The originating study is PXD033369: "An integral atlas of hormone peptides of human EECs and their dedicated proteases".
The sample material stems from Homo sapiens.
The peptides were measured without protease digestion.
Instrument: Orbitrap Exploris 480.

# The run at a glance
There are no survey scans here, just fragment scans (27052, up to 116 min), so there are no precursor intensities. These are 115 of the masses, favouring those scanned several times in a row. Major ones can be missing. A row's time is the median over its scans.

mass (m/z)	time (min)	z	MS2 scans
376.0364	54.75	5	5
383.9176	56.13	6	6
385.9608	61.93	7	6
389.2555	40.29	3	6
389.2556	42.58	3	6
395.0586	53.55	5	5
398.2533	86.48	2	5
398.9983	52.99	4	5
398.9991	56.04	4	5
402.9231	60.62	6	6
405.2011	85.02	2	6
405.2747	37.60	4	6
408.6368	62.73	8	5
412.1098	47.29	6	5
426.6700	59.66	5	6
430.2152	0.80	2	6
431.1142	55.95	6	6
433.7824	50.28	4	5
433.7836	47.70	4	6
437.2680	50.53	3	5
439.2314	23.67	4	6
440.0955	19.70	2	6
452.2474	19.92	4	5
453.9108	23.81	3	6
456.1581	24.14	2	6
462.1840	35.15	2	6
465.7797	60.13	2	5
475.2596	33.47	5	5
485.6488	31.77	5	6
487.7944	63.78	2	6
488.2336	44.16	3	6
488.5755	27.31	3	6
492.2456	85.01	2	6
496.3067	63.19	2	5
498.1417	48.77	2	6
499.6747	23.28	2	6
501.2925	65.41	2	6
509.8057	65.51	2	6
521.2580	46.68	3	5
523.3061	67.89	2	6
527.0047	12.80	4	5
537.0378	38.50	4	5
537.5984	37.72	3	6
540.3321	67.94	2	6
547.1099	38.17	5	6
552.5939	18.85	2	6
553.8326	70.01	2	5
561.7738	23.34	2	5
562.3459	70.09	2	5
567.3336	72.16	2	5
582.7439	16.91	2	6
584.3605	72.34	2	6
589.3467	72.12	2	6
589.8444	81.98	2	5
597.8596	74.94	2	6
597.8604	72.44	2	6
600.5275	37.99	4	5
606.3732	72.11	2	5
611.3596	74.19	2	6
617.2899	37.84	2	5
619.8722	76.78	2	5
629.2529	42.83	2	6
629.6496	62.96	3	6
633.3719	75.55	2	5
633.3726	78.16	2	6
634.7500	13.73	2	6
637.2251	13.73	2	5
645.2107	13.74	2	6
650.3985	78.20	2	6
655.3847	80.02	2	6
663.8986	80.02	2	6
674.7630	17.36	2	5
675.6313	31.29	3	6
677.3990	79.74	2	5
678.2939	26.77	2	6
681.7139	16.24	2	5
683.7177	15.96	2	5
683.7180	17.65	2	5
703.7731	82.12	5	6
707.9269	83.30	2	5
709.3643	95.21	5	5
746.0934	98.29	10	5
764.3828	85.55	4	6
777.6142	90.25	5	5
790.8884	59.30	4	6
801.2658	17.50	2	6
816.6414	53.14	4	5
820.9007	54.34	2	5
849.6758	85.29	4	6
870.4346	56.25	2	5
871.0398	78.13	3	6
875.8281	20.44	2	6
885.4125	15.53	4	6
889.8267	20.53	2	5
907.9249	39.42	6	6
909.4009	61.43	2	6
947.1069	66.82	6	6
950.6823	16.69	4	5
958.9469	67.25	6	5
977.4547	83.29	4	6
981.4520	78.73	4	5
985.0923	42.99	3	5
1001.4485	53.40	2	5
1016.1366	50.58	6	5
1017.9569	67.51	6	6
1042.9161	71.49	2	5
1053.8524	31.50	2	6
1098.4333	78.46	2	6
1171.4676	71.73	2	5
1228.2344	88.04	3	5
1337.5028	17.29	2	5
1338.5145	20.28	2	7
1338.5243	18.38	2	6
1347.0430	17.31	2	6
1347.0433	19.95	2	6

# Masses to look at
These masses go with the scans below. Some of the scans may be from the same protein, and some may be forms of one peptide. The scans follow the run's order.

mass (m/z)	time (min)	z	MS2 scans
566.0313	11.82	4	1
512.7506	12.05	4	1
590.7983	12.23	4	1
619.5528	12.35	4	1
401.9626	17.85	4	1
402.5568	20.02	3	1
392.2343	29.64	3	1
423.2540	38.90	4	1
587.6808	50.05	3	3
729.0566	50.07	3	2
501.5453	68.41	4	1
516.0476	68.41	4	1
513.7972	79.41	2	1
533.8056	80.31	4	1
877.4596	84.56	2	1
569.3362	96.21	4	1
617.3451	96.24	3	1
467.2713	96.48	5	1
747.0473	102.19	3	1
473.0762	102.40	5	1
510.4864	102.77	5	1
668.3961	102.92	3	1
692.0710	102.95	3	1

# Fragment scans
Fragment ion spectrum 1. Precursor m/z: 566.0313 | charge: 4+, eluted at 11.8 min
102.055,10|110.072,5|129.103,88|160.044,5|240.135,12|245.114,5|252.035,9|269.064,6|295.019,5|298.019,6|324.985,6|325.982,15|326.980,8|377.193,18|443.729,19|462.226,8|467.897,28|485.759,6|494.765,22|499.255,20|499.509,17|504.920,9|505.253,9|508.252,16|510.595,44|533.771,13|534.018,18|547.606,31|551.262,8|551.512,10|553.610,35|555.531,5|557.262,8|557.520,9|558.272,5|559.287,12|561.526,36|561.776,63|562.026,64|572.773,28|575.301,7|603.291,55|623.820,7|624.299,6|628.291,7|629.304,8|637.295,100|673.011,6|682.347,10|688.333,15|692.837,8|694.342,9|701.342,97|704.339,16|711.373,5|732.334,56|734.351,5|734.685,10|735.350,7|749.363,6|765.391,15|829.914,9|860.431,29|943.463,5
Peptide matches:
- RGYPEEKKEEEGSANRRPE (0.99)
Source protein: Chromogranin-A (CHGA, P10645)
Fragment matches:
102.055  imm. E
245.114  y2
377.193  b3
443.729  y8^2+
467.897  y12^3+
485.759  b8-H2O^2+
494.765  b8^2+
508.252  y9^2+
510.595  y13^3+
553.610  y14^3+
559.287  b9^2+
561.526  precursor-H2O^4+
561.776  precursor-NH3^4+
562.026  precursor-NH3^4+ 13C
572.773  y10^2+
603.291  b5
628.291  y11-H2O^2+
637.295  y11^2+
688.333  b11^2+
701.342  y12^2+
704.339  a6
732.334  b6
765.391  y13^2+
829.914  y14^2+
860.431  b7

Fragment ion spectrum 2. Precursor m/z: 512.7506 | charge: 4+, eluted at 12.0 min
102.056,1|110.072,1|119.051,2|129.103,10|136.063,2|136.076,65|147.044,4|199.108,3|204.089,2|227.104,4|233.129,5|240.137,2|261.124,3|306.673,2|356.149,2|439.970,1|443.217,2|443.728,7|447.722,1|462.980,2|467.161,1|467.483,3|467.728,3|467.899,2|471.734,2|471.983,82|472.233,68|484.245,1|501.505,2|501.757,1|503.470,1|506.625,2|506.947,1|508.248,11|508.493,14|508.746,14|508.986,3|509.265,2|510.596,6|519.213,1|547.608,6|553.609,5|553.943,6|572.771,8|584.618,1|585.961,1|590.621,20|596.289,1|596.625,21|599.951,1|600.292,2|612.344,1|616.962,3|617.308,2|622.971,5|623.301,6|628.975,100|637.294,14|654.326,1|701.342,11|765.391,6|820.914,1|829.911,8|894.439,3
Against scan 1, this peptide measures about 213.12 Da lighter. Recurring here: that scan's y10^2+, y11^2+, y12^2+, y12^3+, y13^2+, y13^3+, y14^2+ and y14^3+. Shifted by that mass: that scan's b6 to 519.213 (b4 here).
Peptide matches:
- YPEEKKEEEGSANRRPE (0.99)
Source protein: Chromogranin-A (CHGA, P10645)
Fragment matches:
102.056  imm. E
136.076  imm. Y
227.104  y2-H2O
233.129  a2
261.124  b2
356.149  PEE internal
443.728  y8^2+
447.722  y15^4+
467.899  y12^3+
471.983  y16^4+
472.233  y16^4+ 13C
484.245  PEEK internal
508.248  y9^2+
508.493  precursor-NH3^4+
508.746  precursor-NH3^4+ 13C
510.596  y13^3+
519.213  b4
553.609  y14^3+
553.943  y14^3+ 13C
572.771  y10^2+
596.625  y15^3+
628.975  y16^3+
637.294  y11^2+
701.342  y12^2+
765.391  y13^2+
829.911  y14^2+
894.439  y15^2+

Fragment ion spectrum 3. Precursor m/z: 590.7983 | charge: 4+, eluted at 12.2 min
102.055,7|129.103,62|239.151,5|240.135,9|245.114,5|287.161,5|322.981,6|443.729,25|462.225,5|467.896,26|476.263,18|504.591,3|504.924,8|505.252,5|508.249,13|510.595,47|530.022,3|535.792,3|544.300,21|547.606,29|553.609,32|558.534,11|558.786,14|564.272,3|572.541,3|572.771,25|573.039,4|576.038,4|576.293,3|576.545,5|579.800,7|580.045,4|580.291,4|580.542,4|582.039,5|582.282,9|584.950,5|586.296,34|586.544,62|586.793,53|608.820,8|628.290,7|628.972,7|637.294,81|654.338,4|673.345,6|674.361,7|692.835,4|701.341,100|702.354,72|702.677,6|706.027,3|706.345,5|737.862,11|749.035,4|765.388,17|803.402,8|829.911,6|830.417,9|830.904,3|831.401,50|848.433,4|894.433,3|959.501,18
Relative to scan 1, this peptide measures about 99.07 Da heavier. The peaks in common include that scan's y10^2+, y11^2+, y12^2+, y12^3+, y13^2+, y13^3+, y14^2+ and y14^3+. Moved by the same mass, divided by the ion's charge: scan 1's b3 to 476.263 (b4 here), b5 to 702.354 (b6 here), b6 to 831.401 (b7 here), b7 to 959.501 (b8 here), b8^2+ to 544.300 (b9^2+ here).
Peptide matches:
- VRGYPEEKKEEEGSANRRPE (0.99)
Source protein: Chromogranin-A (CHGA, P10645)
Fragment matches:
102.055  imm. E
239.151  b2-NH3
245.114  y2
287.161  b5^2+
443.729  y8^2+
467.896  y12^3+
476.263  b4
508.249  y9^2+
510.595  y13^3+
535.792  b9-NH3^2+
544.300  b9^2+
553.609  y14^3+
572.771  y10^2+
586.296  precursor-H2O^4+
586.544  precursor-NH3^4+
586.793  precursor-NH3^4+ 13C
608.820  b10^2+
628.290  y11-H2O^2+
628.972  y16^3+
637.294  y11^2+
654.338  y5-NH3
673.345  b11^2+
674.361  a6
692.835  y12-NH3^2+
701.341  y12^2+
702.354  b6
706.027  b18^3+
737.862  b12^2+
765.388  y13^2+
803.402  a7
829.911  y14^2+
830.417  y14^2+ 13C
831.401  b7
894.433  y15^2+
959.501  b8

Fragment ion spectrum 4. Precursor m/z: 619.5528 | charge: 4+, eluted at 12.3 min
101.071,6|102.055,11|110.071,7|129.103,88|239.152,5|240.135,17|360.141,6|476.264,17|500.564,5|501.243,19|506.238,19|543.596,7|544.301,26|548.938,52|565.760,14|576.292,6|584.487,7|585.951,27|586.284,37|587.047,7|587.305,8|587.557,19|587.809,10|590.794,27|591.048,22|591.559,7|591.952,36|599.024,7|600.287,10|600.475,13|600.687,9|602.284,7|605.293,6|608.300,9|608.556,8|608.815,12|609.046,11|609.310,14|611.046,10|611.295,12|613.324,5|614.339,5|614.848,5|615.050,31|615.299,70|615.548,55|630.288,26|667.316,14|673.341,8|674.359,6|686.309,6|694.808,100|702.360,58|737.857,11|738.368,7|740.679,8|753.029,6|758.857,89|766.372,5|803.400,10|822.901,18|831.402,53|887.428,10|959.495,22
Relative to scan 3, the neutral mass is about 115.02 Da heavier. Shared peaks include scan 3's b4, b6, b7, b8, b9^2+, b10^2+, b11^2+ and b12^2+. Moved by the same mass, divided by the ion's charge: scan 3's y2 to 360.141 (y3 here), y8^2+ to 501.243 (y9^2+ here), y9^2+ to 565.760 (y10^2+ here), y10^2+ to 630.288 (y11^2+ here), y11^2+ to 694.808 (y12^2+ here).
Peptide matches:
- VRGYPEEKKEEEGSANRRPED (0.99)
Source protein: Chromogranin-A (CHGA, P10645)
Fragment matches:
102.055  imm. E
239.152  b2-NH3
360.141  y3
476.264  b4
501.243  y9^2+
506.238  y13^3+
544.301  b9^2+
548.938  y14^3+
565.760  y10^2+
591.952  y15^3+
608.815  b10^2+
615.050  precursor-H2O^4+
615.299  precursor-NH3^4+
615.548  precursor-NH3^4+ 13C
630.288  y11^2+
667.316  y17^3+
673.341  b11^2+
674.359  a6
694.808  y12^2+
702.360  b6
737.857  b12^2+
738.368  b19^3+
740.679  y19^3+
758.857  y13^2+
766.372  b13^2+
822.901  y14^2+
831.402  b7
887.428  y15^2+
959.495  b8

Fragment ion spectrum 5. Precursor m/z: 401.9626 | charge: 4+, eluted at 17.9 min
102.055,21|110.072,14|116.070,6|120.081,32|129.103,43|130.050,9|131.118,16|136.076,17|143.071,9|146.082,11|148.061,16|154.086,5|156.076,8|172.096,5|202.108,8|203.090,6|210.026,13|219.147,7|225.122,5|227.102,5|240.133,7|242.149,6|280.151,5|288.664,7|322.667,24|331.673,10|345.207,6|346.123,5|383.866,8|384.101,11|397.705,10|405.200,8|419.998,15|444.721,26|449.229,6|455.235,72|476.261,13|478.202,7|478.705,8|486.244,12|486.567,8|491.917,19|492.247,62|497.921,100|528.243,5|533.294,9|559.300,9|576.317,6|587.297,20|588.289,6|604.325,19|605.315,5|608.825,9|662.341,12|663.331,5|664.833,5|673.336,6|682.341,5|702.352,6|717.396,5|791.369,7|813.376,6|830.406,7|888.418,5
Peptide matches:
- LQVRGYPEEKKEE (0.95)
Source protein: Chromogranin-A (CHGA, P10645)
Fragment matches:
102.055  imm. E
130.050  y1-H2O
136.076  imm. Y
148.061  y1
225.122  b2-NH3
227.102  PE internal
242.149  b2
322.667  y5-H2O^2+
331.673  y5^2+
397.705  precursor-NH3^4+
405.200  y3
444.721  y7^2+
455.235  y11^3+
476.261  VRGY internal
497.921  y12^3+
533.294  y4
662.341  y5
673.336  y11-H2O^2+
682.341  y11^2+
717.396  b6
791.369  y6
888.418  y7

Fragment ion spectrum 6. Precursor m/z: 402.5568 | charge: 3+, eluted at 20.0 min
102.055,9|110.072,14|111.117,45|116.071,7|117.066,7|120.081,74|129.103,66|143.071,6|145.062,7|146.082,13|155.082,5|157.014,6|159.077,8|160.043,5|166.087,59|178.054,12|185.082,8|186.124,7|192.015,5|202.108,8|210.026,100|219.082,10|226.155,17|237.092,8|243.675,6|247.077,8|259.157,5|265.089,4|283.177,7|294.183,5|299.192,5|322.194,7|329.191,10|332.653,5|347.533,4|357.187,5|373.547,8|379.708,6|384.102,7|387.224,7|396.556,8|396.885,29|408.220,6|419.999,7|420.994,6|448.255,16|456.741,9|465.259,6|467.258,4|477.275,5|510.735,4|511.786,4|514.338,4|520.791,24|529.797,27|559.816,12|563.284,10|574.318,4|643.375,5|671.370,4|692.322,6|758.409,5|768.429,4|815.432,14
Peptide matches:
- SGKKLEDGPKF (0.99)
Source protein: Elongation factor 1-alpha 1 (EEF1A1, P68104) (or a close relative)
Fragment matches:
102.055  imm. E
117.066  a2
120.081  imm. F
145.062  b2
166.087  y1
283.177  GPK internal
294.183  y2
322.194  b6^2+
373.547  y10^3+
379.708  b7^2+
396.556  precursor-H2O^3+
396.885  precursor-NH3^3+
408.220  b8^2+
448.255  y4
456.741  b9^2+
467.258  y8^2+
511.786  b10-H2O^2+
514.338  b5
520.791  b10^2+
559.816  y10^2+
563.284  y5
643.375  b6
692.322  y6
758.409  b7
815.432  b8

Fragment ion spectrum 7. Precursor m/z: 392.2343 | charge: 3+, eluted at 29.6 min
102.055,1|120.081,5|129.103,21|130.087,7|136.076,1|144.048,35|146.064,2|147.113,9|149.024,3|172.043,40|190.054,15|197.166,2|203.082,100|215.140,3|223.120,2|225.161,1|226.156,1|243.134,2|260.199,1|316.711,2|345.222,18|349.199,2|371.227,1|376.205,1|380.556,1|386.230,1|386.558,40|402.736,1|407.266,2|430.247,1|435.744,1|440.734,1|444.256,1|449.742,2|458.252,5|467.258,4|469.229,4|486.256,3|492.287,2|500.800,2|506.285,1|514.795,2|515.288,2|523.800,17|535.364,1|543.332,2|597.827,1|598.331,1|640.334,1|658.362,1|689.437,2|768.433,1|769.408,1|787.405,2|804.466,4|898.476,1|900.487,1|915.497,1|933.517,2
Peptide matches:
- KLEDGPKFLK (0.99)
Source protein: Elongation factor 1-alpha 1 (EEF1A1, P68104) (or a close relative)
Fragment matches:
102.055  imm. E
120.081  imm. F
129.103  y1-H2O
130.087  y1-NH3
147.113  y1
225.161  b2-NH3
260.199  y2
316.711  y5^2+
345.222  y6^2+
371.227  b3
376.205  b7-NH3^2+
386.230  precursor-H2O^3+
386.558  precursor-NH3^3+
402.736  y7^2+
407.266  y3
430.247  GPKF internal
449.742  b8-NH3^2+
458.252  b8^2+
467.258  y8^2+
469.229  b4-NH3
486.256  b4
506.285  b9-NH3^2+
514.795  b9^2+
515.288  y9-NH3^2+
523.800  y9^2+
535.364  y4
640.334  b6
689.437  y6
768.433  b7
804.466  y7
898.476  b8-NH3
915.497  b8
933.517  y8

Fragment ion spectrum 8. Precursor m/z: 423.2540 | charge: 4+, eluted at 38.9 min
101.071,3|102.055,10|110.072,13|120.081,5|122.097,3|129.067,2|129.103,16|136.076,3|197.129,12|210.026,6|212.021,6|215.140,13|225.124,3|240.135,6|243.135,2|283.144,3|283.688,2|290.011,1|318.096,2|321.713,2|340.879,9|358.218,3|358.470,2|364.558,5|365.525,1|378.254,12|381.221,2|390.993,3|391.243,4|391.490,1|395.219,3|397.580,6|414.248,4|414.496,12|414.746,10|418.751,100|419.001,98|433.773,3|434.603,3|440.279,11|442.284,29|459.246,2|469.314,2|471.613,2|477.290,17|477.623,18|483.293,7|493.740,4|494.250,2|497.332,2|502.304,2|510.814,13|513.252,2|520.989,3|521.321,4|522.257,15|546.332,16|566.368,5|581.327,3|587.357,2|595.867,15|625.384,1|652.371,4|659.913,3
Peptide matches:
- ELEKVAHQLQALRR-[Amidated] (0.99)
Source protein: Chromogranin-A (CHGA, P10645)
Fragment matches:
101.071  imm. Q
102.055  a1
110.072  imm. H
215.140  a2
225.124  b2-H2O
243.135  b2
321.713  y5^2+
340.879  y8^3+
364.558  y9^3+
378.254  y6^2+
390.993  y13^4+
391.243  y13^4+ 13C
391.490  y13^4+ 13C2
395.219  b7-H2O^2+
397.580  y10^3+
418.751  precursor-H2O^4+
419.001  precursor-NH3^4+
433.773  y7-NH3^2+
440.279  y11^3+
442.284  y7^2+
459.246  b8-H2O^2+
483.293  y12^3+
497.332  y4-NH3
502.304  y8-NH3^2+
510.814  y8^2+
520.989  y13^3+
521.321  y13^3+ 13C
546.332  y9^2+
581.327  b5-H2O
587.357  y10-NH3^2+
595.867  y10^2+
652.371  b6-H2O
659.913  y11^2+

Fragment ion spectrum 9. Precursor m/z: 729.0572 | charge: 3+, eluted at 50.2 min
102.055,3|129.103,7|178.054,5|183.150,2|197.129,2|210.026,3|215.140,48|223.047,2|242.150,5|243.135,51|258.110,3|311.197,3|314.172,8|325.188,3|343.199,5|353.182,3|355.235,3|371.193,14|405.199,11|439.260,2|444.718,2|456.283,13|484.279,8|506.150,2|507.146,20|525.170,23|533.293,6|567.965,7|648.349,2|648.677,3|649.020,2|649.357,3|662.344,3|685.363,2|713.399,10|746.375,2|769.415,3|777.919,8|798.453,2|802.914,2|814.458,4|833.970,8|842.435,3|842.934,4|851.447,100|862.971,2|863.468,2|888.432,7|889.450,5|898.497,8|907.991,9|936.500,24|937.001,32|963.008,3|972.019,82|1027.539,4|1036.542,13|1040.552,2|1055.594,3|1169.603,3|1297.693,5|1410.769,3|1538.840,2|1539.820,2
Relative to scan 5, this peptide measures about 580.33 Da heavier. Shared peaks include scan 5's y3, y4, y5, y7 and y7^2+.
Peptide matches:
- LEAGLPLQVRGYPEEKKEE (0.99)
Source protein: Chromogranin-A (CHGA, P10645)
Fragment matches:
102.055  imm. E
215.140  a2
242.150  LQ internal
243.135  b2
258.110  EAG internal
314.172  b3
343.199  a4
353.182  b4-H2O
371.193  b4
405.199  y3
444.718  y7^2+
456.283  a5
484.279  b5
533.293  y4
648.349  y17^3+
662.344  y5
746.375  y12^2+
802.914  y13^2+
842.435  y14-H2O^2+
842.934  y14-NH3^2+
851.447  y14^2+
888.432  y7
907.991  y15^2+
936.500  y16^2+
937.001  y16^2+ 13C
963.008  y17-H2O^2+
972.019  y17^2+
1027.539  y18-H2O^2+
1036.542  y18^2+

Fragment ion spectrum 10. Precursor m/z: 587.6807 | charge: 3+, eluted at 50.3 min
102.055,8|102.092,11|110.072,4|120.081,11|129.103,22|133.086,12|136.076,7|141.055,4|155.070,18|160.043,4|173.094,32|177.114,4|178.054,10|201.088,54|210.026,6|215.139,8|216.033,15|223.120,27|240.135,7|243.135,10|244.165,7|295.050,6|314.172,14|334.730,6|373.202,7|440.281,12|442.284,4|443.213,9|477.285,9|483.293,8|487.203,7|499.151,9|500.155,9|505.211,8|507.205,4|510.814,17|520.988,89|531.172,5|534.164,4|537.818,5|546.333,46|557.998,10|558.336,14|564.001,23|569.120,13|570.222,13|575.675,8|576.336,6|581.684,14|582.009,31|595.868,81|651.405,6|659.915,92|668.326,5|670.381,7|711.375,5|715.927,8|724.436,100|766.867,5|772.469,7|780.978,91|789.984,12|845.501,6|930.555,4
Against scan 8, this peptide measures about 71.03 Da heavier. Shared peaks include scan 8's y7^2+, y8^2+, y9^2+, y10^2+, y11^2+, y12^3+ and y13^3+. Shifted by that mass: scan 8's b2 to 314.172 (b3 here).
Peptide matches:
- AELEKVAHQLQALRR-[Amidated] (0.99)
Source protein: Chromogranin-A (CHGA, P10645)
Fragment matches:
102.055  imm. E
110.072  imm. H
173.094  a2
201.088  b2
215.139  EL-CO internal
243.135  EL internal
314.172  b3
442.284  y7^2+
443.213  b4
483.293  y12^3+
510.814  y8^2+
520.988  y13^3+
537.818  y9-NH3^2+
546.333  y9^2+
564.001  y14^3+
581.684  precursor-H2O^3+
582.009  precursor-NH3^3+
595.868  y10^2+
651.405  y11-NH3^2+
659.915  y11^2+
670.381  b6
715.927  y12-NH3^2+
724.436  y12^2+
772.469  y13-NH3^2+
780.978  y13^2+
845.501  y14^2+

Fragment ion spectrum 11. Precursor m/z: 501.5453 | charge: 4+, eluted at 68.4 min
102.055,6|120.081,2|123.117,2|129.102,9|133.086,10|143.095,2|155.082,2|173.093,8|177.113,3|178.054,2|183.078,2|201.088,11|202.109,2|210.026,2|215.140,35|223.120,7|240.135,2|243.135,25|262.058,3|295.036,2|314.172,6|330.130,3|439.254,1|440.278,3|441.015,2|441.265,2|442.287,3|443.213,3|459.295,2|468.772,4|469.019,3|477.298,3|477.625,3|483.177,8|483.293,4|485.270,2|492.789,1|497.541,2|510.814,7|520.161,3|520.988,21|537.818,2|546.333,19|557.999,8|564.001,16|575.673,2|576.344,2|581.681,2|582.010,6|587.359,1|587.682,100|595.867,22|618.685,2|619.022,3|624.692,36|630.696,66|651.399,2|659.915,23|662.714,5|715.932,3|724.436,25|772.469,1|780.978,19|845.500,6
Relative to scan 10, this peptide measures about 242.13 Da heavier. Recurring here: that scan's y10^2+, y11^2+, y12^2+, y12^3+, y13^2+, y13^3+, y14^2+ and y14^3+. Shifted by that mass: that scan's b2 to 443.213 (b4 here).
Peptide matches:
- IEAELEKVAHQLQALRR-[Amidated] (0.99)
Source protein: Chromogranin-A (CHGA, P10645)
Fragment matches:
102.055  imm. E
173.093  EA-CO internal
183.078  EA-H2O internal
201.088  EA internal
215.140  a2
243.135  b2
314.172  b3
330.130  EAE internal
440.278  y11^3+
441.015  y15^4+
441.265  y15^4+ 13C
442.287  y7^2+
443.213  b4
483.293  y12^3+
510.814  y8^2+
520.988  y13^3+
537.818  y9-NH3^2+
546.333  y9^2+
564.001  y14^3+
587.359  y10-NH3^2+
587.682  y15^3+
595.867  y10^2+
630.696  y16^3+
651.399  y11-NH3^2+
659.915  y11^2+
724.436  y12^2+
772.469  y13-NH3^2+
780.978  y13^2+
845.500  y14^2+

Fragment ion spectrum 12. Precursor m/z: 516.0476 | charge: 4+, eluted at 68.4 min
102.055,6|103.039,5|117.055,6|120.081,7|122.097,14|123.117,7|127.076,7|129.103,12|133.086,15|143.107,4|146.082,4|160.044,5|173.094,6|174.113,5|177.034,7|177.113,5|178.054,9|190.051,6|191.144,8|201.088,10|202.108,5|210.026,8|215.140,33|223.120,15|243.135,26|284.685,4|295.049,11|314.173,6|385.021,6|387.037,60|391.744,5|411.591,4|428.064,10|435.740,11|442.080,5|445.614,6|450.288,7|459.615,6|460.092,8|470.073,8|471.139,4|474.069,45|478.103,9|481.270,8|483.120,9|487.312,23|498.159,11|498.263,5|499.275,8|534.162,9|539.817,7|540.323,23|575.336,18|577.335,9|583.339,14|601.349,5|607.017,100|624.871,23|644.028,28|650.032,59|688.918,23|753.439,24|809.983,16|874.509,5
Compared with scan 11, this peptide measures about 58.01 Da heavier. The peaks in common include that scan's b2 and b3. Shifted by that mass, divided by the ion's charge: that scan's y8^2+ to 539.817 (y9^2+ here), y9^2+ to 575.336 (y10^2+ here), y10^2+ to 624.871 (y11^2+ here), y11^2+ to 688.918 (y12^2+ here), y11^3+ to 459.615 (y12^3+ here).
Peptide matches:
- IEAELEKVAHQLQALRRG (0.99)
Source protein: Chromogranin-A (CHGA, P10645)
Fragment matches:
102.055  imm. E
173.094  EA-CO internal
201.088  EA internal
215.140  a2
243.135  b2
314.173  b3
459.615  y12^3+
539.817  y9^2+
540.323  y14^3+
575.336  y10^2+
583.339  y15^3+
607.017  y16^3+
624.871  y11^2+
650.032  y17^3+
688.918  y12^2+
753.439  y13^2+
809.983  y14^2+
874.509  y15^2+

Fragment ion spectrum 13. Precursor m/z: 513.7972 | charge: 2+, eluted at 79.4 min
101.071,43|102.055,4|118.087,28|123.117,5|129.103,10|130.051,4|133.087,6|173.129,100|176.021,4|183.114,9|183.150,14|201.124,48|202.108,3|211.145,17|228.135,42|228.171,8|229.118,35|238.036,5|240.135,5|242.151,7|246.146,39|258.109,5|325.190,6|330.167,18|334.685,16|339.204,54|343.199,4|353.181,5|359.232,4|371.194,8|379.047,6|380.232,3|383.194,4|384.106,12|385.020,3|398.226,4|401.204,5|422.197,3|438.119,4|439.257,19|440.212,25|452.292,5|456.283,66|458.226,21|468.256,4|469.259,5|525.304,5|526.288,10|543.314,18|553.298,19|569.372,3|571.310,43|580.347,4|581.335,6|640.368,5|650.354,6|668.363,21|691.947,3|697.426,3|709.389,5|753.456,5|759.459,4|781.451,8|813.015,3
Peptide matches:
- SLEAGLPLQV (0.99)
Source protein: Chromogranin-A (CHGA, P10645)
Fragment matches:
101.071  imm. Q
102.055  imm. E
118.087  y1
173.129  a2
183.114  b2-H2O
183.150  LP-CO internal
201.124  b2
211.145  LP internal
228.135  y2-H2O
229.118  y2-NH3
242.151  LQ internal
246.146  y2
258.109  EAG internal
330.167  b3
339.204  PLQ internal
359.232  y3
371.194  LEAG internal
383.194  b4-H2O
401.204  b4
439.257  y4-NH3
440.212  b5-H2O
456.283  y4
458.226  b5
543.314  a6
553.298  b6-H2O
569.372  y5
571.310  b6
640.368  a7
650.354  b7-H2O
668.363  b7
697.426  y7
753.456  a8
781.451  b8

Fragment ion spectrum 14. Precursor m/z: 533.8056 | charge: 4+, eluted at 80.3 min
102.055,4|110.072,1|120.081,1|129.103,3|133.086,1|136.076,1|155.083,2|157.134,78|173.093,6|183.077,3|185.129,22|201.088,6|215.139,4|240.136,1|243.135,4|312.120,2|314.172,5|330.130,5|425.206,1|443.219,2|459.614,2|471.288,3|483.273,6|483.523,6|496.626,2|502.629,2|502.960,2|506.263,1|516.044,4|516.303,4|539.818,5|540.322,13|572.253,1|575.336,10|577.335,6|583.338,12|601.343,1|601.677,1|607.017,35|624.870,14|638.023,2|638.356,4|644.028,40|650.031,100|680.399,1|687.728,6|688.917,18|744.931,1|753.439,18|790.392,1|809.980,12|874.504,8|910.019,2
Against scan 12, the neutral mass is about 71.03 Da heavier. Shared peaks include scan 12's y12^3+, y13^2+, y14^2+, y14^3+, y15^2+, y15^3+, y16^3+ and y17^3+. Shifted by that mass: scan 12's b2 to 314.172 (b3 here).
Peptide matches:
- AIEAELEKVAHQLQALRRG (0.99)
Source protein: Chromogranin-A (CHGA, P10645)
Fragment matches:
102.055  imm. E
110.072  imm. H
157.134  a2
173.093  EA-CO internal
183.077  EA-H2O internal
185.129  b2
201.088  EA internal
215.139  IE-CO internal
243.135  IE internal
312.120  EAE-H2O internal
314.172  b3
330.130  EAE internal
443.219  IEAE internal
459.614  y12^3+
471.288  y8^2+
483.273  b9-H2O^2+
502.629  y13^3+
502.960  y13^3+ 13C
516.044  y18^4+
539.818  y9^2+
540.322  y14^3+
575.336  y10^2+
583.338  y15^3+
607.017  y16^3+
624.870  y11^2+
650.031  y17^3+
680.399  y12-NH3^2+
687.728  y18^3+
688.917  y12^2+
744.931  y13-NH3^2+
753.439  y13^2+
809.980  y14^2+
874.504  y15^2+
910.019  y16^2+

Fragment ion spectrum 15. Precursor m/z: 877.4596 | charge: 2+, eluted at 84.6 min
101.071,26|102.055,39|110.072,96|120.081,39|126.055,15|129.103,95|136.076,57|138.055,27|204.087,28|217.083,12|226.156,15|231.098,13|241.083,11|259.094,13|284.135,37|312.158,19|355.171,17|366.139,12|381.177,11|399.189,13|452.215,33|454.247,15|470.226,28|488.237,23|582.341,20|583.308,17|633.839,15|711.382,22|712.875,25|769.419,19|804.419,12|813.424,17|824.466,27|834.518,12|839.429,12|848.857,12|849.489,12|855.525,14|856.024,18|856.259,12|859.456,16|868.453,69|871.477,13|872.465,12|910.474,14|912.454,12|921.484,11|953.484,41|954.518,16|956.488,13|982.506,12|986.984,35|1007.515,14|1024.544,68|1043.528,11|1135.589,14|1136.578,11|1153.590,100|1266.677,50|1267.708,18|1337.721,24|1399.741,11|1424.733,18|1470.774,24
Peptide matches:
- ESLSAIEAELEKVAHQ (0.99)
Source protein: Chromogranin-A (CHGA, P10645)
Fragment matches:
101.071  imm. Q
102.055  a1
110.072  imm. H
217.083  b2
284.135  y2
312.158  b3-H2O
355.171  y3
399.189  b4-H2O
454.247  y4
470.226  b5-H2O
488.237  b5
582.341  y5
583.308  b6-H2O
633.839  y11^2+
711.382  y6
712.875  y13^2+
769.419  y14^2+
804.419  b15^2+
824.466  y7
868.453  precursor-H2O^2+
1007.515  y9-NH3
1024.544  y9
1043.528  b10
1135.589  y10-H2O
1136.578  y10-NH3
1153.590  y10
1266.677  y11
1337.721  y12
1399.741  b13
1424.733  y13
1470.774  b14

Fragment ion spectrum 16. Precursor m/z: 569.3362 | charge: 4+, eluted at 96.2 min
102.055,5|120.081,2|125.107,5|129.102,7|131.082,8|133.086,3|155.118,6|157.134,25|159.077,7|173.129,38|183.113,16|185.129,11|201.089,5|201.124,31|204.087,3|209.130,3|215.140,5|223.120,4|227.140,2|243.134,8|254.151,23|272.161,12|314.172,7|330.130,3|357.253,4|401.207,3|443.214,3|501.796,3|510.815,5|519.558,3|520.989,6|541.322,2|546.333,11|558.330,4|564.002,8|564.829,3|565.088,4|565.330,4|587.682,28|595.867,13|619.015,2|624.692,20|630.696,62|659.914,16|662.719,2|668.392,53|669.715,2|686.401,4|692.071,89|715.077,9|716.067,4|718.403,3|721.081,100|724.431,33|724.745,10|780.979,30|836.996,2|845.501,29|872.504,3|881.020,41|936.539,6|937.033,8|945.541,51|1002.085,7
Relative to scan 11, the neutral mass is about 271.16 Da heavier. The peaks in common include that scan's y11^2+, y12^2+, y13^2+, y13^3+, y14^2+, y14^3+, y15^3+ and y16^3+.
Peptide matches:
- LSAIEAELEKVAHQLQALRR-[Amidated] (0.99)
Source protein: Chromogranin-A (CHGA, P10645)
Fragment matches:
102.055  imm. E
131.082  SA-CO internal
157.134  AI-CO internal
159.077  SA internal
173.129  a2
183.113  b2-H2O
185.129  AI internal
201.089  EA internal
201.124  b2
215.140  IE-CO internal
243.134  IE internal
254.151  b3-H2O
272.161  b3
314.172  AIE internal
330.130  EAE internal
401.207  SAIE internal
443.214  IEAE internal
510.815  y8^2+
520.989  y13^3+
546.333  y9^2+
564.002  y14^3+
564.829  precursor-H2O^4+
587.682  y15^3+
595.867  y10^2+
630.696  y16^3+
659.914  y11^2+
668.392  y17^3+
692.071  y18^3+
721.081  y19^3+
724.431  y12^2+
780.979  y13^2+
845.501  y14^2+
872.504  y15-NH3^2+
881.020  y15^2+
936.539  y16-H2O^2+
937.033  y16-NH3^2+
945.541  y16^2+
1002.085  y17^2+

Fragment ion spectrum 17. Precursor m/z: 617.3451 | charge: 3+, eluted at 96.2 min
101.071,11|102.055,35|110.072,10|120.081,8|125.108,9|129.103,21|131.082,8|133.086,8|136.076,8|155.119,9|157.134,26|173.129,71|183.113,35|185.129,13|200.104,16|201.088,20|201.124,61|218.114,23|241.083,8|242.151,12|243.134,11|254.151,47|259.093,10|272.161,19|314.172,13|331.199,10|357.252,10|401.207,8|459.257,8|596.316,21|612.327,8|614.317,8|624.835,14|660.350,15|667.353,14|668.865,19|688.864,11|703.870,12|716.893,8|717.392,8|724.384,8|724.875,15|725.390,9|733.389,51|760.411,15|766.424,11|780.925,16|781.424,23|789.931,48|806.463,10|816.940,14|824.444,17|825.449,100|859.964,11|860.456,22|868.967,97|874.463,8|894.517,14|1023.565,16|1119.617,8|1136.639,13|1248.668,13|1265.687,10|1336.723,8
Relative to scan 16, this peptide measures about 424.30 Da lighter. Shared peaks include scan 16's b2 and b3. Shifted by that mass, divided by the ion's charge: that scan's y15^2+ to 668.865 (y12^2+ here), y16^2+ to 733.389 (y13^2+ here), y17^2+ to 789.931 (y14^2+ here).
Peptide matches:
- LSAIEAELEKVAHQLQA (0.90)
Source protein: Chromogranin-A (CHGA, P10645)
Fragment matches:
101.071  imm. Q
102.055  imm. E
110.072  imm. H
157.134  AI-CO internal
173.129  a2
183.113  b2-H2O
185.129  AI internal
200.104  y2-H2O
201.088  y2-NH3
201.124  b2
218.114  y2
242.151  QL internal
243.134  IE internal
254.151  b3-H2O
272.161  b3
314.172  y3-NH3
331.199  y3
401.207  SAIE internal
459.257  y4
596.316  y5
624.835  y11-NH3^2+
660.350  y12-NH3^2+
667.353  y6
668.865  y12^2+
724.384  y13-H2O^2+
724.875  y13-NH3^2+
733.389  y13^2+
760.411  b14^2+
766.424  y7
780.925  y14-H2O^2+
781.424  y14-NH3^2+
789.931  y14^2+
825.449  y15^2+
859.964  y16-H2O^2+
860.456  y16-NH3^2+
868.967  y16^2+
894.517  y8
1023.565  y9
1119.617  y10-NH3
1136.639  y10
1248.668  y11-NH3
1265.687  y11
1336.723  y12

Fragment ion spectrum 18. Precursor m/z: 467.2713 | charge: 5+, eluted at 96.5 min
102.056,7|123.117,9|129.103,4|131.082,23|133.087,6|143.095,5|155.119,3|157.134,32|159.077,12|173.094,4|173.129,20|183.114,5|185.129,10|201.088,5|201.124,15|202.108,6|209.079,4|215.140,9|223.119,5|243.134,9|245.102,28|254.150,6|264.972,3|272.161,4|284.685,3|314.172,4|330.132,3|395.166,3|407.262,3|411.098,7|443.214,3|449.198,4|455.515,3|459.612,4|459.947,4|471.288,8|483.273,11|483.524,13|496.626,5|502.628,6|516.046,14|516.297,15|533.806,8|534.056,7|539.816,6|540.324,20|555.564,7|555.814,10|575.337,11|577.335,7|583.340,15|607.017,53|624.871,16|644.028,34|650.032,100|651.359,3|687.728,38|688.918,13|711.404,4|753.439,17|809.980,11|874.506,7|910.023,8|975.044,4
Relative to scan 14, this peptide measures about 200.13 Da heavier. The peaks in common include that scan's y14^2+, y14^3+, y15^2+, y15^3+, y16^2+, y16^3+, y17^3+ and y18^3+.
Peptide matches:
- LSAIEAELEKVAHQLQALRRG (0.99)
Source protein: Chromogranin-A (CHGA, P10645)
Fragment matches:
102.056  imm. E
131.082  SA-CO internal
157.134  AI-CO internal
159.077  SA internal
173.094  EA-CO internal
173.129  a2
183.114  b2-H2O
185.129  AI internal
201.088  EA internal
201.124  b2
215.140  IE-CO internal
243.134  IE internal
254.150  b3-H2O
272.161  b3
314.172  AIE internal
330.132  EAE internal
407.262  y7^2+
443.214  IEAE internal
459.612  y12^3+
459.947  y12^3+ 13C
471.288  y8^2+
502.628  y13^3+
539.816  y9^2+
540.324  y14^3+
575.337  y10^2+
583.340  y15^3+
607.017  y16^3+
624.871  y11^2+
650.032  y17^3+
687.728  y18^3+
688.918  y12^2+
711.404  y19^3+
753.439  y13^2+
809.980  y14^2+
874.506  y15^2+
910.023  y16^2+

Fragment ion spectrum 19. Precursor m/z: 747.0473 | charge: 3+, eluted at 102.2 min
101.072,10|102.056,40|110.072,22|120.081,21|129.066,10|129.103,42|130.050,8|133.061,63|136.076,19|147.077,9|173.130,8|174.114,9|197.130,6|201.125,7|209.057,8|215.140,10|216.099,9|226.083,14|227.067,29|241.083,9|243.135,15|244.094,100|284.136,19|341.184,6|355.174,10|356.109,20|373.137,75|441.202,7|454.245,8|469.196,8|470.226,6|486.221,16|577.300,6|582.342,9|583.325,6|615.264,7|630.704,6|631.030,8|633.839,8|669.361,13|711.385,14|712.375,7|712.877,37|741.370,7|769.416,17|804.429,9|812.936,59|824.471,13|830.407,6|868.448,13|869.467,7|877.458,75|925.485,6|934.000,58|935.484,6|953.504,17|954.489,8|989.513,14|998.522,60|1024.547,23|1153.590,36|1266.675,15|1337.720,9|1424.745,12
Relative to scan 15, this peptide measures about 485.22 Da heavier. Recurring here: that scan's y9, y10, y11, y11^2+, y12, y13, y13^2+ and y14^2+.
Peptide matches:
- DQELESLSAIEAELEKVAHQ (0.99)
Source protein: Chromogranin-A (CHGA, P10645)
Fragment matches:
101.072  imm. Q
102.056  imm. E
110.072  imm. H
129.066  y1-H2O
130.050  y1-NH3
147.077  y1
173.130  SL-CO internal
201.125  SL internal
215.140  EL-CO internal
216.099  a2
226.083  b2-H2O
227.067  b2-NH3
243.135  EL internal
244.094  b2
284.136  y2
355.174  y3
356.109  b3-NH3
373.137  b3
454.245  y4
469.196  b4-NH3
486.221  b4
577.300  y10^2+
582.342  y5
615.264  b5
633.839  y11^2+
669.361  y12^2+
711.385  y6
712.877  y13^2+
741.370  precursor-NH3^3+
769.416  y14^2+
804.429  y15-NH3^2+
812.936  y15^2+
824.471  y7
868.448  y16-H2O^2+
877.458  y16^2+
925.485  y17-NH3^2+
934.000  y17^2+
953.504  y8
989.513  y18-H2O^2+
998.522  y18^2+
1024.547  y9
1153.590  y10
1266.675  y11
1337.720  y12
1424.745  y13

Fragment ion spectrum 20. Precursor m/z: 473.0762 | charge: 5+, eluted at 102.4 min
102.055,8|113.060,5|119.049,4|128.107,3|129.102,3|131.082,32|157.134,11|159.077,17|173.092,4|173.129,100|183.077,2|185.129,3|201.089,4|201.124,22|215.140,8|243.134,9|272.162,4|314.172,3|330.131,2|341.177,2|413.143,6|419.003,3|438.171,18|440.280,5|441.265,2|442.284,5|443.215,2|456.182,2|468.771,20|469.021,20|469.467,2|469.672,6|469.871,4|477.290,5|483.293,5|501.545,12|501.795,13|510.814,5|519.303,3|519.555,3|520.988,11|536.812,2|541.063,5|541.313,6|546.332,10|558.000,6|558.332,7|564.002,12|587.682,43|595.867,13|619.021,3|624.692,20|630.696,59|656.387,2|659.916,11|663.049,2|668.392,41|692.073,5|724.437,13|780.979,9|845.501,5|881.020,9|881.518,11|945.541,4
Against scan 16, this peptide measures about 87.03 Da heavier. Recurring here: scan 16's y14^2+, y14^3+, y15^2+, y15^3+, y16^2+, y16^3+, y17^3+ and y18^3+.
Peptide matches:
- SLSAIEAELEKVAHQLQALRR-[Amidated] (0.99)
Source protein: Chromogranin-A (CHGA, P10645)
Fragment matches:
102.055  imm. E
131.082  SA-CO internal
157.134  AI-CO internal
159.077  SA internal
173.092  EA-CO internal
173.129  a2
183.077  EA-H2O internal
185.129  AI internal
201.089  EA internal
201.124  b2
215.140  IE-CO internal
243.134  IE internal
272.162  LSA internal
314.172  AIE internal
330.131  EAE internal
440.280  y11^3+
442.284  y7^2+
443.215  IEAE internal
469.672  precursor-NH3^5+
469.871  precursor-NH3^5+ 13C
483.293  y12^3+
510.814  y8^2+
520.988  y13^3+
546.332  y9^2+
564.002  y14^3+
587.682  y15^3+
595.867  y10^2+
630.696  y16^3+
659.916  y11^2+
668.392  y17^3+
692.073  y18^3+
724.437  y12^2+
780.979  y13^2+
845.501  y14^2+
881.020  y15^2+
881.518  y15^2+ 13C
945.541  y16^2+

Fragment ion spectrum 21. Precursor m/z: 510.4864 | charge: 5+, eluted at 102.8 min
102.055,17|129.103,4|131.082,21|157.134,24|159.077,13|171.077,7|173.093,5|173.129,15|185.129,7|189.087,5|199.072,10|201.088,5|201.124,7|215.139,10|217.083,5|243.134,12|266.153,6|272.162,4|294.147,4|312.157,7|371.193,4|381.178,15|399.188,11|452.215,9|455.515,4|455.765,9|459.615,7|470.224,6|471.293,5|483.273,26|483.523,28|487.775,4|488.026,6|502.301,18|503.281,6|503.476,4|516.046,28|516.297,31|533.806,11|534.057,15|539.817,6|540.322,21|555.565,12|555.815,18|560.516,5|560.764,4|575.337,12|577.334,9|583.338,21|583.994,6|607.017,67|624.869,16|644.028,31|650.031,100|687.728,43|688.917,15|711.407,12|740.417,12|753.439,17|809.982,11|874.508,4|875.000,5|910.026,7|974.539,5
Relative to scan 18, the neutral mass is about 216.08 Da heavier. The peaks in common include scan 18's y14^3+, y15^2+, y15^3+, y16^2+, y16^3+, y17^3+, y18^3+ and y19^3+.
Peptide matches:
- ESLSAIEAELEKVAHQLQALRRG (0.99)
Source protein: Chromogranin-A (CHGA, P10645)
Fragment matches:
102.055  a1
131.082  SA-CO internal
157.134  AI-CO internal
159.077  SA internal
173.093  EA-CO internal
173.129  SL-CO internal
185.129  AI internal
189.087  a2
199.072  b2-H2O
201.088  EA internal
201.124  SL internal
215.139  IE-CO internal
217.083  b2
243.134  IE internal
272.162  LSA internal
312.157  b3-H2O
399.188  b4-H2O
459.615  y12^3+
470.224  b5-H2O
539.817  y9^2+
540.322  y14^3+
575.337  y10^2+
583.338  y15^3+
607.017  y16^3+
624.869  y11^2+
650.031  y17^3+
687.728  y18^3+
688.917  y12^2+
711.407  y19^3+
740.417  y20^3+
753.439  y13^2+
809.982  y14^2+
874.508  y15^2+
910.026  y16^2+
974.539  y17^2+

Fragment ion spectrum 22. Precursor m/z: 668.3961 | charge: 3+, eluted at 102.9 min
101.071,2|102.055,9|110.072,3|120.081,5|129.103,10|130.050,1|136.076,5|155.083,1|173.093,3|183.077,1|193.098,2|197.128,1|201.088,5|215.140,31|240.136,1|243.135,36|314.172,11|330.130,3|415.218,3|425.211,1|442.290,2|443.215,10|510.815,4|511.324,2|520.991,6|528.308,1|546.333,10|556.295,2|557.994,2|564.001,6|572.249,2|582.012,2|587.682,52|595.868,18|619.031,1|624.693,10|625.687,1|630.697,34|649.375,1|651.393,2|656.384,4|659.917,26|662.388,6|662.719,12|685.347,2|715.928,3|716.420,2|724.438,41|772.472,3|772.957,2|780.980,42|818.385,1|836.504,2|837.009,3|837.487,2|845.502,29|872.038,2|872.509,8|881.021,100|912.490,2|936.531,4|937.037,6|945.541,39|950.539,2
The same neutral mass as scan 11, at another charge, but 35 min later. Shared peaks include that scan's y10^2+, y11^2+, y12^2+, y13^2+, y14^2+, y14^3+, y15^3+ and y16^3+.
Peptide matches:
- IEAELEKVAHQLQALRR-[Amidated] (0.90)
Source protein: Chromogranin-A (CHGA, P10645)
Fragment matches:
101.071  imm. Q
102.055  imm. E
110.072  imm. H
173.093  EA-CO internal
183.077  EA-H2O internal
201.088  EA internal
215.140  a2
243.135  b2
314.172  b3
330.130  EAE internal
415.218  a4
442.290  y7^2+
443.215  b4
510.815  y8^2+
528.308  a5
546.333  y9^2+
556.295  b5
564.001  y14^3+
587.682  y15^3+
595.868  y10^2+
630.697  y16^3+
659.917  y11^2+
662.388  precursor-H2O^3+
662.719  precursor-NH3^3+
685.347  b6
715.928  y12-NH3^2+
724.438  y12^2+
772.472  y13-NH3^2+
780.980  y13^2+
836.504  y14-H2O^2+
837.009  y14-H2O^2+ 13C
845.502  y14^2+
872.509  y15-NH3^2+
881.021  y15^2+
936.531  y16-H2O^2+
937.037  y16-NH3^2+
945.541  y16^2+

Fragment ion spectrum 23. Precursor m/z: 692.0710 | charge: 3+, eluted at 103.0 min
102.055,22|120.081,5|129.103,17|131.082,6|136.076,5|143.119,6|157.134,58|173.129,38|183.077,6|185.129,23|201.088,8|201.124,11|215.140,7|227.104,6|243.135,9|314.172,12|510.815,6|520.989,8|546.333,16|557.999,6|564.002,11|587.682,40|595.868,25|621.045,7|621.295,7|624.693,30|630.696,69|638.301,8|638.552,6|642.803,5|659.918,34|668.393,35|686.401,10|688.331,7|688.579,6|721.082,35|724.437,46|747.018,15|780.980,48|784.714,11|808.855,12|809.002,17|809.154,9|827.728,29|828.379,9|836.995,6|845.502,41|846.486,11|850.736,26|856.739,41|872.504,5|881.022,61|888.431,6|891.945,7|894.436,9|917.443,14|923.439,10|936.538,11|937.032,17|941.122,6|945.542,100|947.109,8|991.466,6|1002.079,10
Against scan 22, this peptide measures about 71.02 Da heavier. The peaks in common include that scan's y11^2+, y12^2+, y13^2+, y14^2+, y15^2+, y15^3+, y16^2+ and y16^3+.
Peptide matches:
- AIEAELEKVAHQLQALRR-[Amidated] (0.99)
Source protein: Chromogranin-A (CHGA, P10645)
Fragment matches:
102.055  imm. E
157.134  a2
183.077  EA-H2O internal
185.129  b2
201.088  EA internal
215.140  IE-CO internal
243.135  IE internal
314.172  b3
510.815  y8^2+
546.333  y9^2+
587.682  y15^3+
595.868  y10^2+
630.696  y16^3+
659.918  y11^2+
668.393  y17^3+
686.401  precursor-NH3^3+
724.437  y12^2+
780.980  y13^2+
836.995  y14-NH3^2+
845.502  y14^2+
872.504  y15-NH3^2+
881.022  y15^2+
936.538  y16-H2O^2+
937.032  y16-NH3^2+
945.542  y16^2+
1002.079  y17^2+

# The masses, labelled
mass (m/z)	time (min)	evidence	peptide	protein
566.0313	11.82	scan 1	RGYPEEKKEEEGSANRRPE	CHGA
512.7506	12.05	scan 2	YPEEKKEEEGSANRRPE	CHGA
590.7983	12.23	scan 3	VRGYPEEKKEEEGSANRRPE	CHGA
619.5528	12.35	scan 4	VRGYPEEKKEEEGSANRRPED	CHGA
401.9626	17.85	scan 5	LQVRGYPEEKKEE	CHGA
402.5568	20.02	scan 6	SGKKLEDGPKF	EEF1A1 (or a close relative)
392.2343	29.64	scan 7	KLEDGPKFLK	EEF1A1 (or a close relative)
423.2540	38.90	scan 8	ELEKVAHQLQALRR-[Amidated]	CHGA
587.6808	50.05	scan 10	AELEKVAHQLQALRR-[Amidated]	CHGA
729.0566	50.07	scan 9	LEAGLPLQVRGYPEEKKEE	CHGA
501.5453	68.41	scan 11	IEAELEKVAHQLQALRR-[Amidated]	CHGA
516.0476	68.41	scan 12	IEAELEKVAHQLQALRRG	CHGA
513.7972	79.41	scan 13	SLEAGLPLQV	CHGA
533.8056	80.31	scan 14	AIEAELEKVAHQLQALRRG	CHGA
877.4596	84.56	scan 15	ESLSAIEAELEKVAHQ	CHGA
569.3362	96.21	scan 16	LSAIEAELEKVAHQLQALRR-[Amidated]	CHGA
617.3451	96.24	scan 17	LSAIEAELEKVAHQLQA	CHGA
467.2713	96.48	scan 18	LSAIEAELEKVAHQLQALRRG	CHGA
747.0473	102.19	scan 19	DQELESLSAIEAELEKVAHQ	CHGA
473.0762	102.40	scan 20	SLSAIEAELEKVAHQLQALRR-[Amidated]	CHGA
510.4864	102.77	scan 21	ESLSAIEAELEKVAHQLQALRRG	CHGA
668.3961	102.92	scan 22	IEAELEKVAHQLQALRR-[Amidated]	CHGA
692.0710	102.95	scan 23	AIEAELEKVAHQLQALRR-[Amidated]	CHGA

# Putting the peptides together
- Scans 1, 2, 3, 4, 5, 8, 9, 10, 11, 12, 13, 14, 15, 16, 17, 18, 19, 20, 21, 22 and 23: 20 peptides of Chromogranin-A (CHGA, P10645). These scans cover residues 402-457 of its 457 residues.
- Scans 6 and 7: 2 peptides of Elongation factor 1-alpha 1 (EEF1A1, P68104). These scans cover residues 383-395 of its 462 residues. Each could also come from a close relative.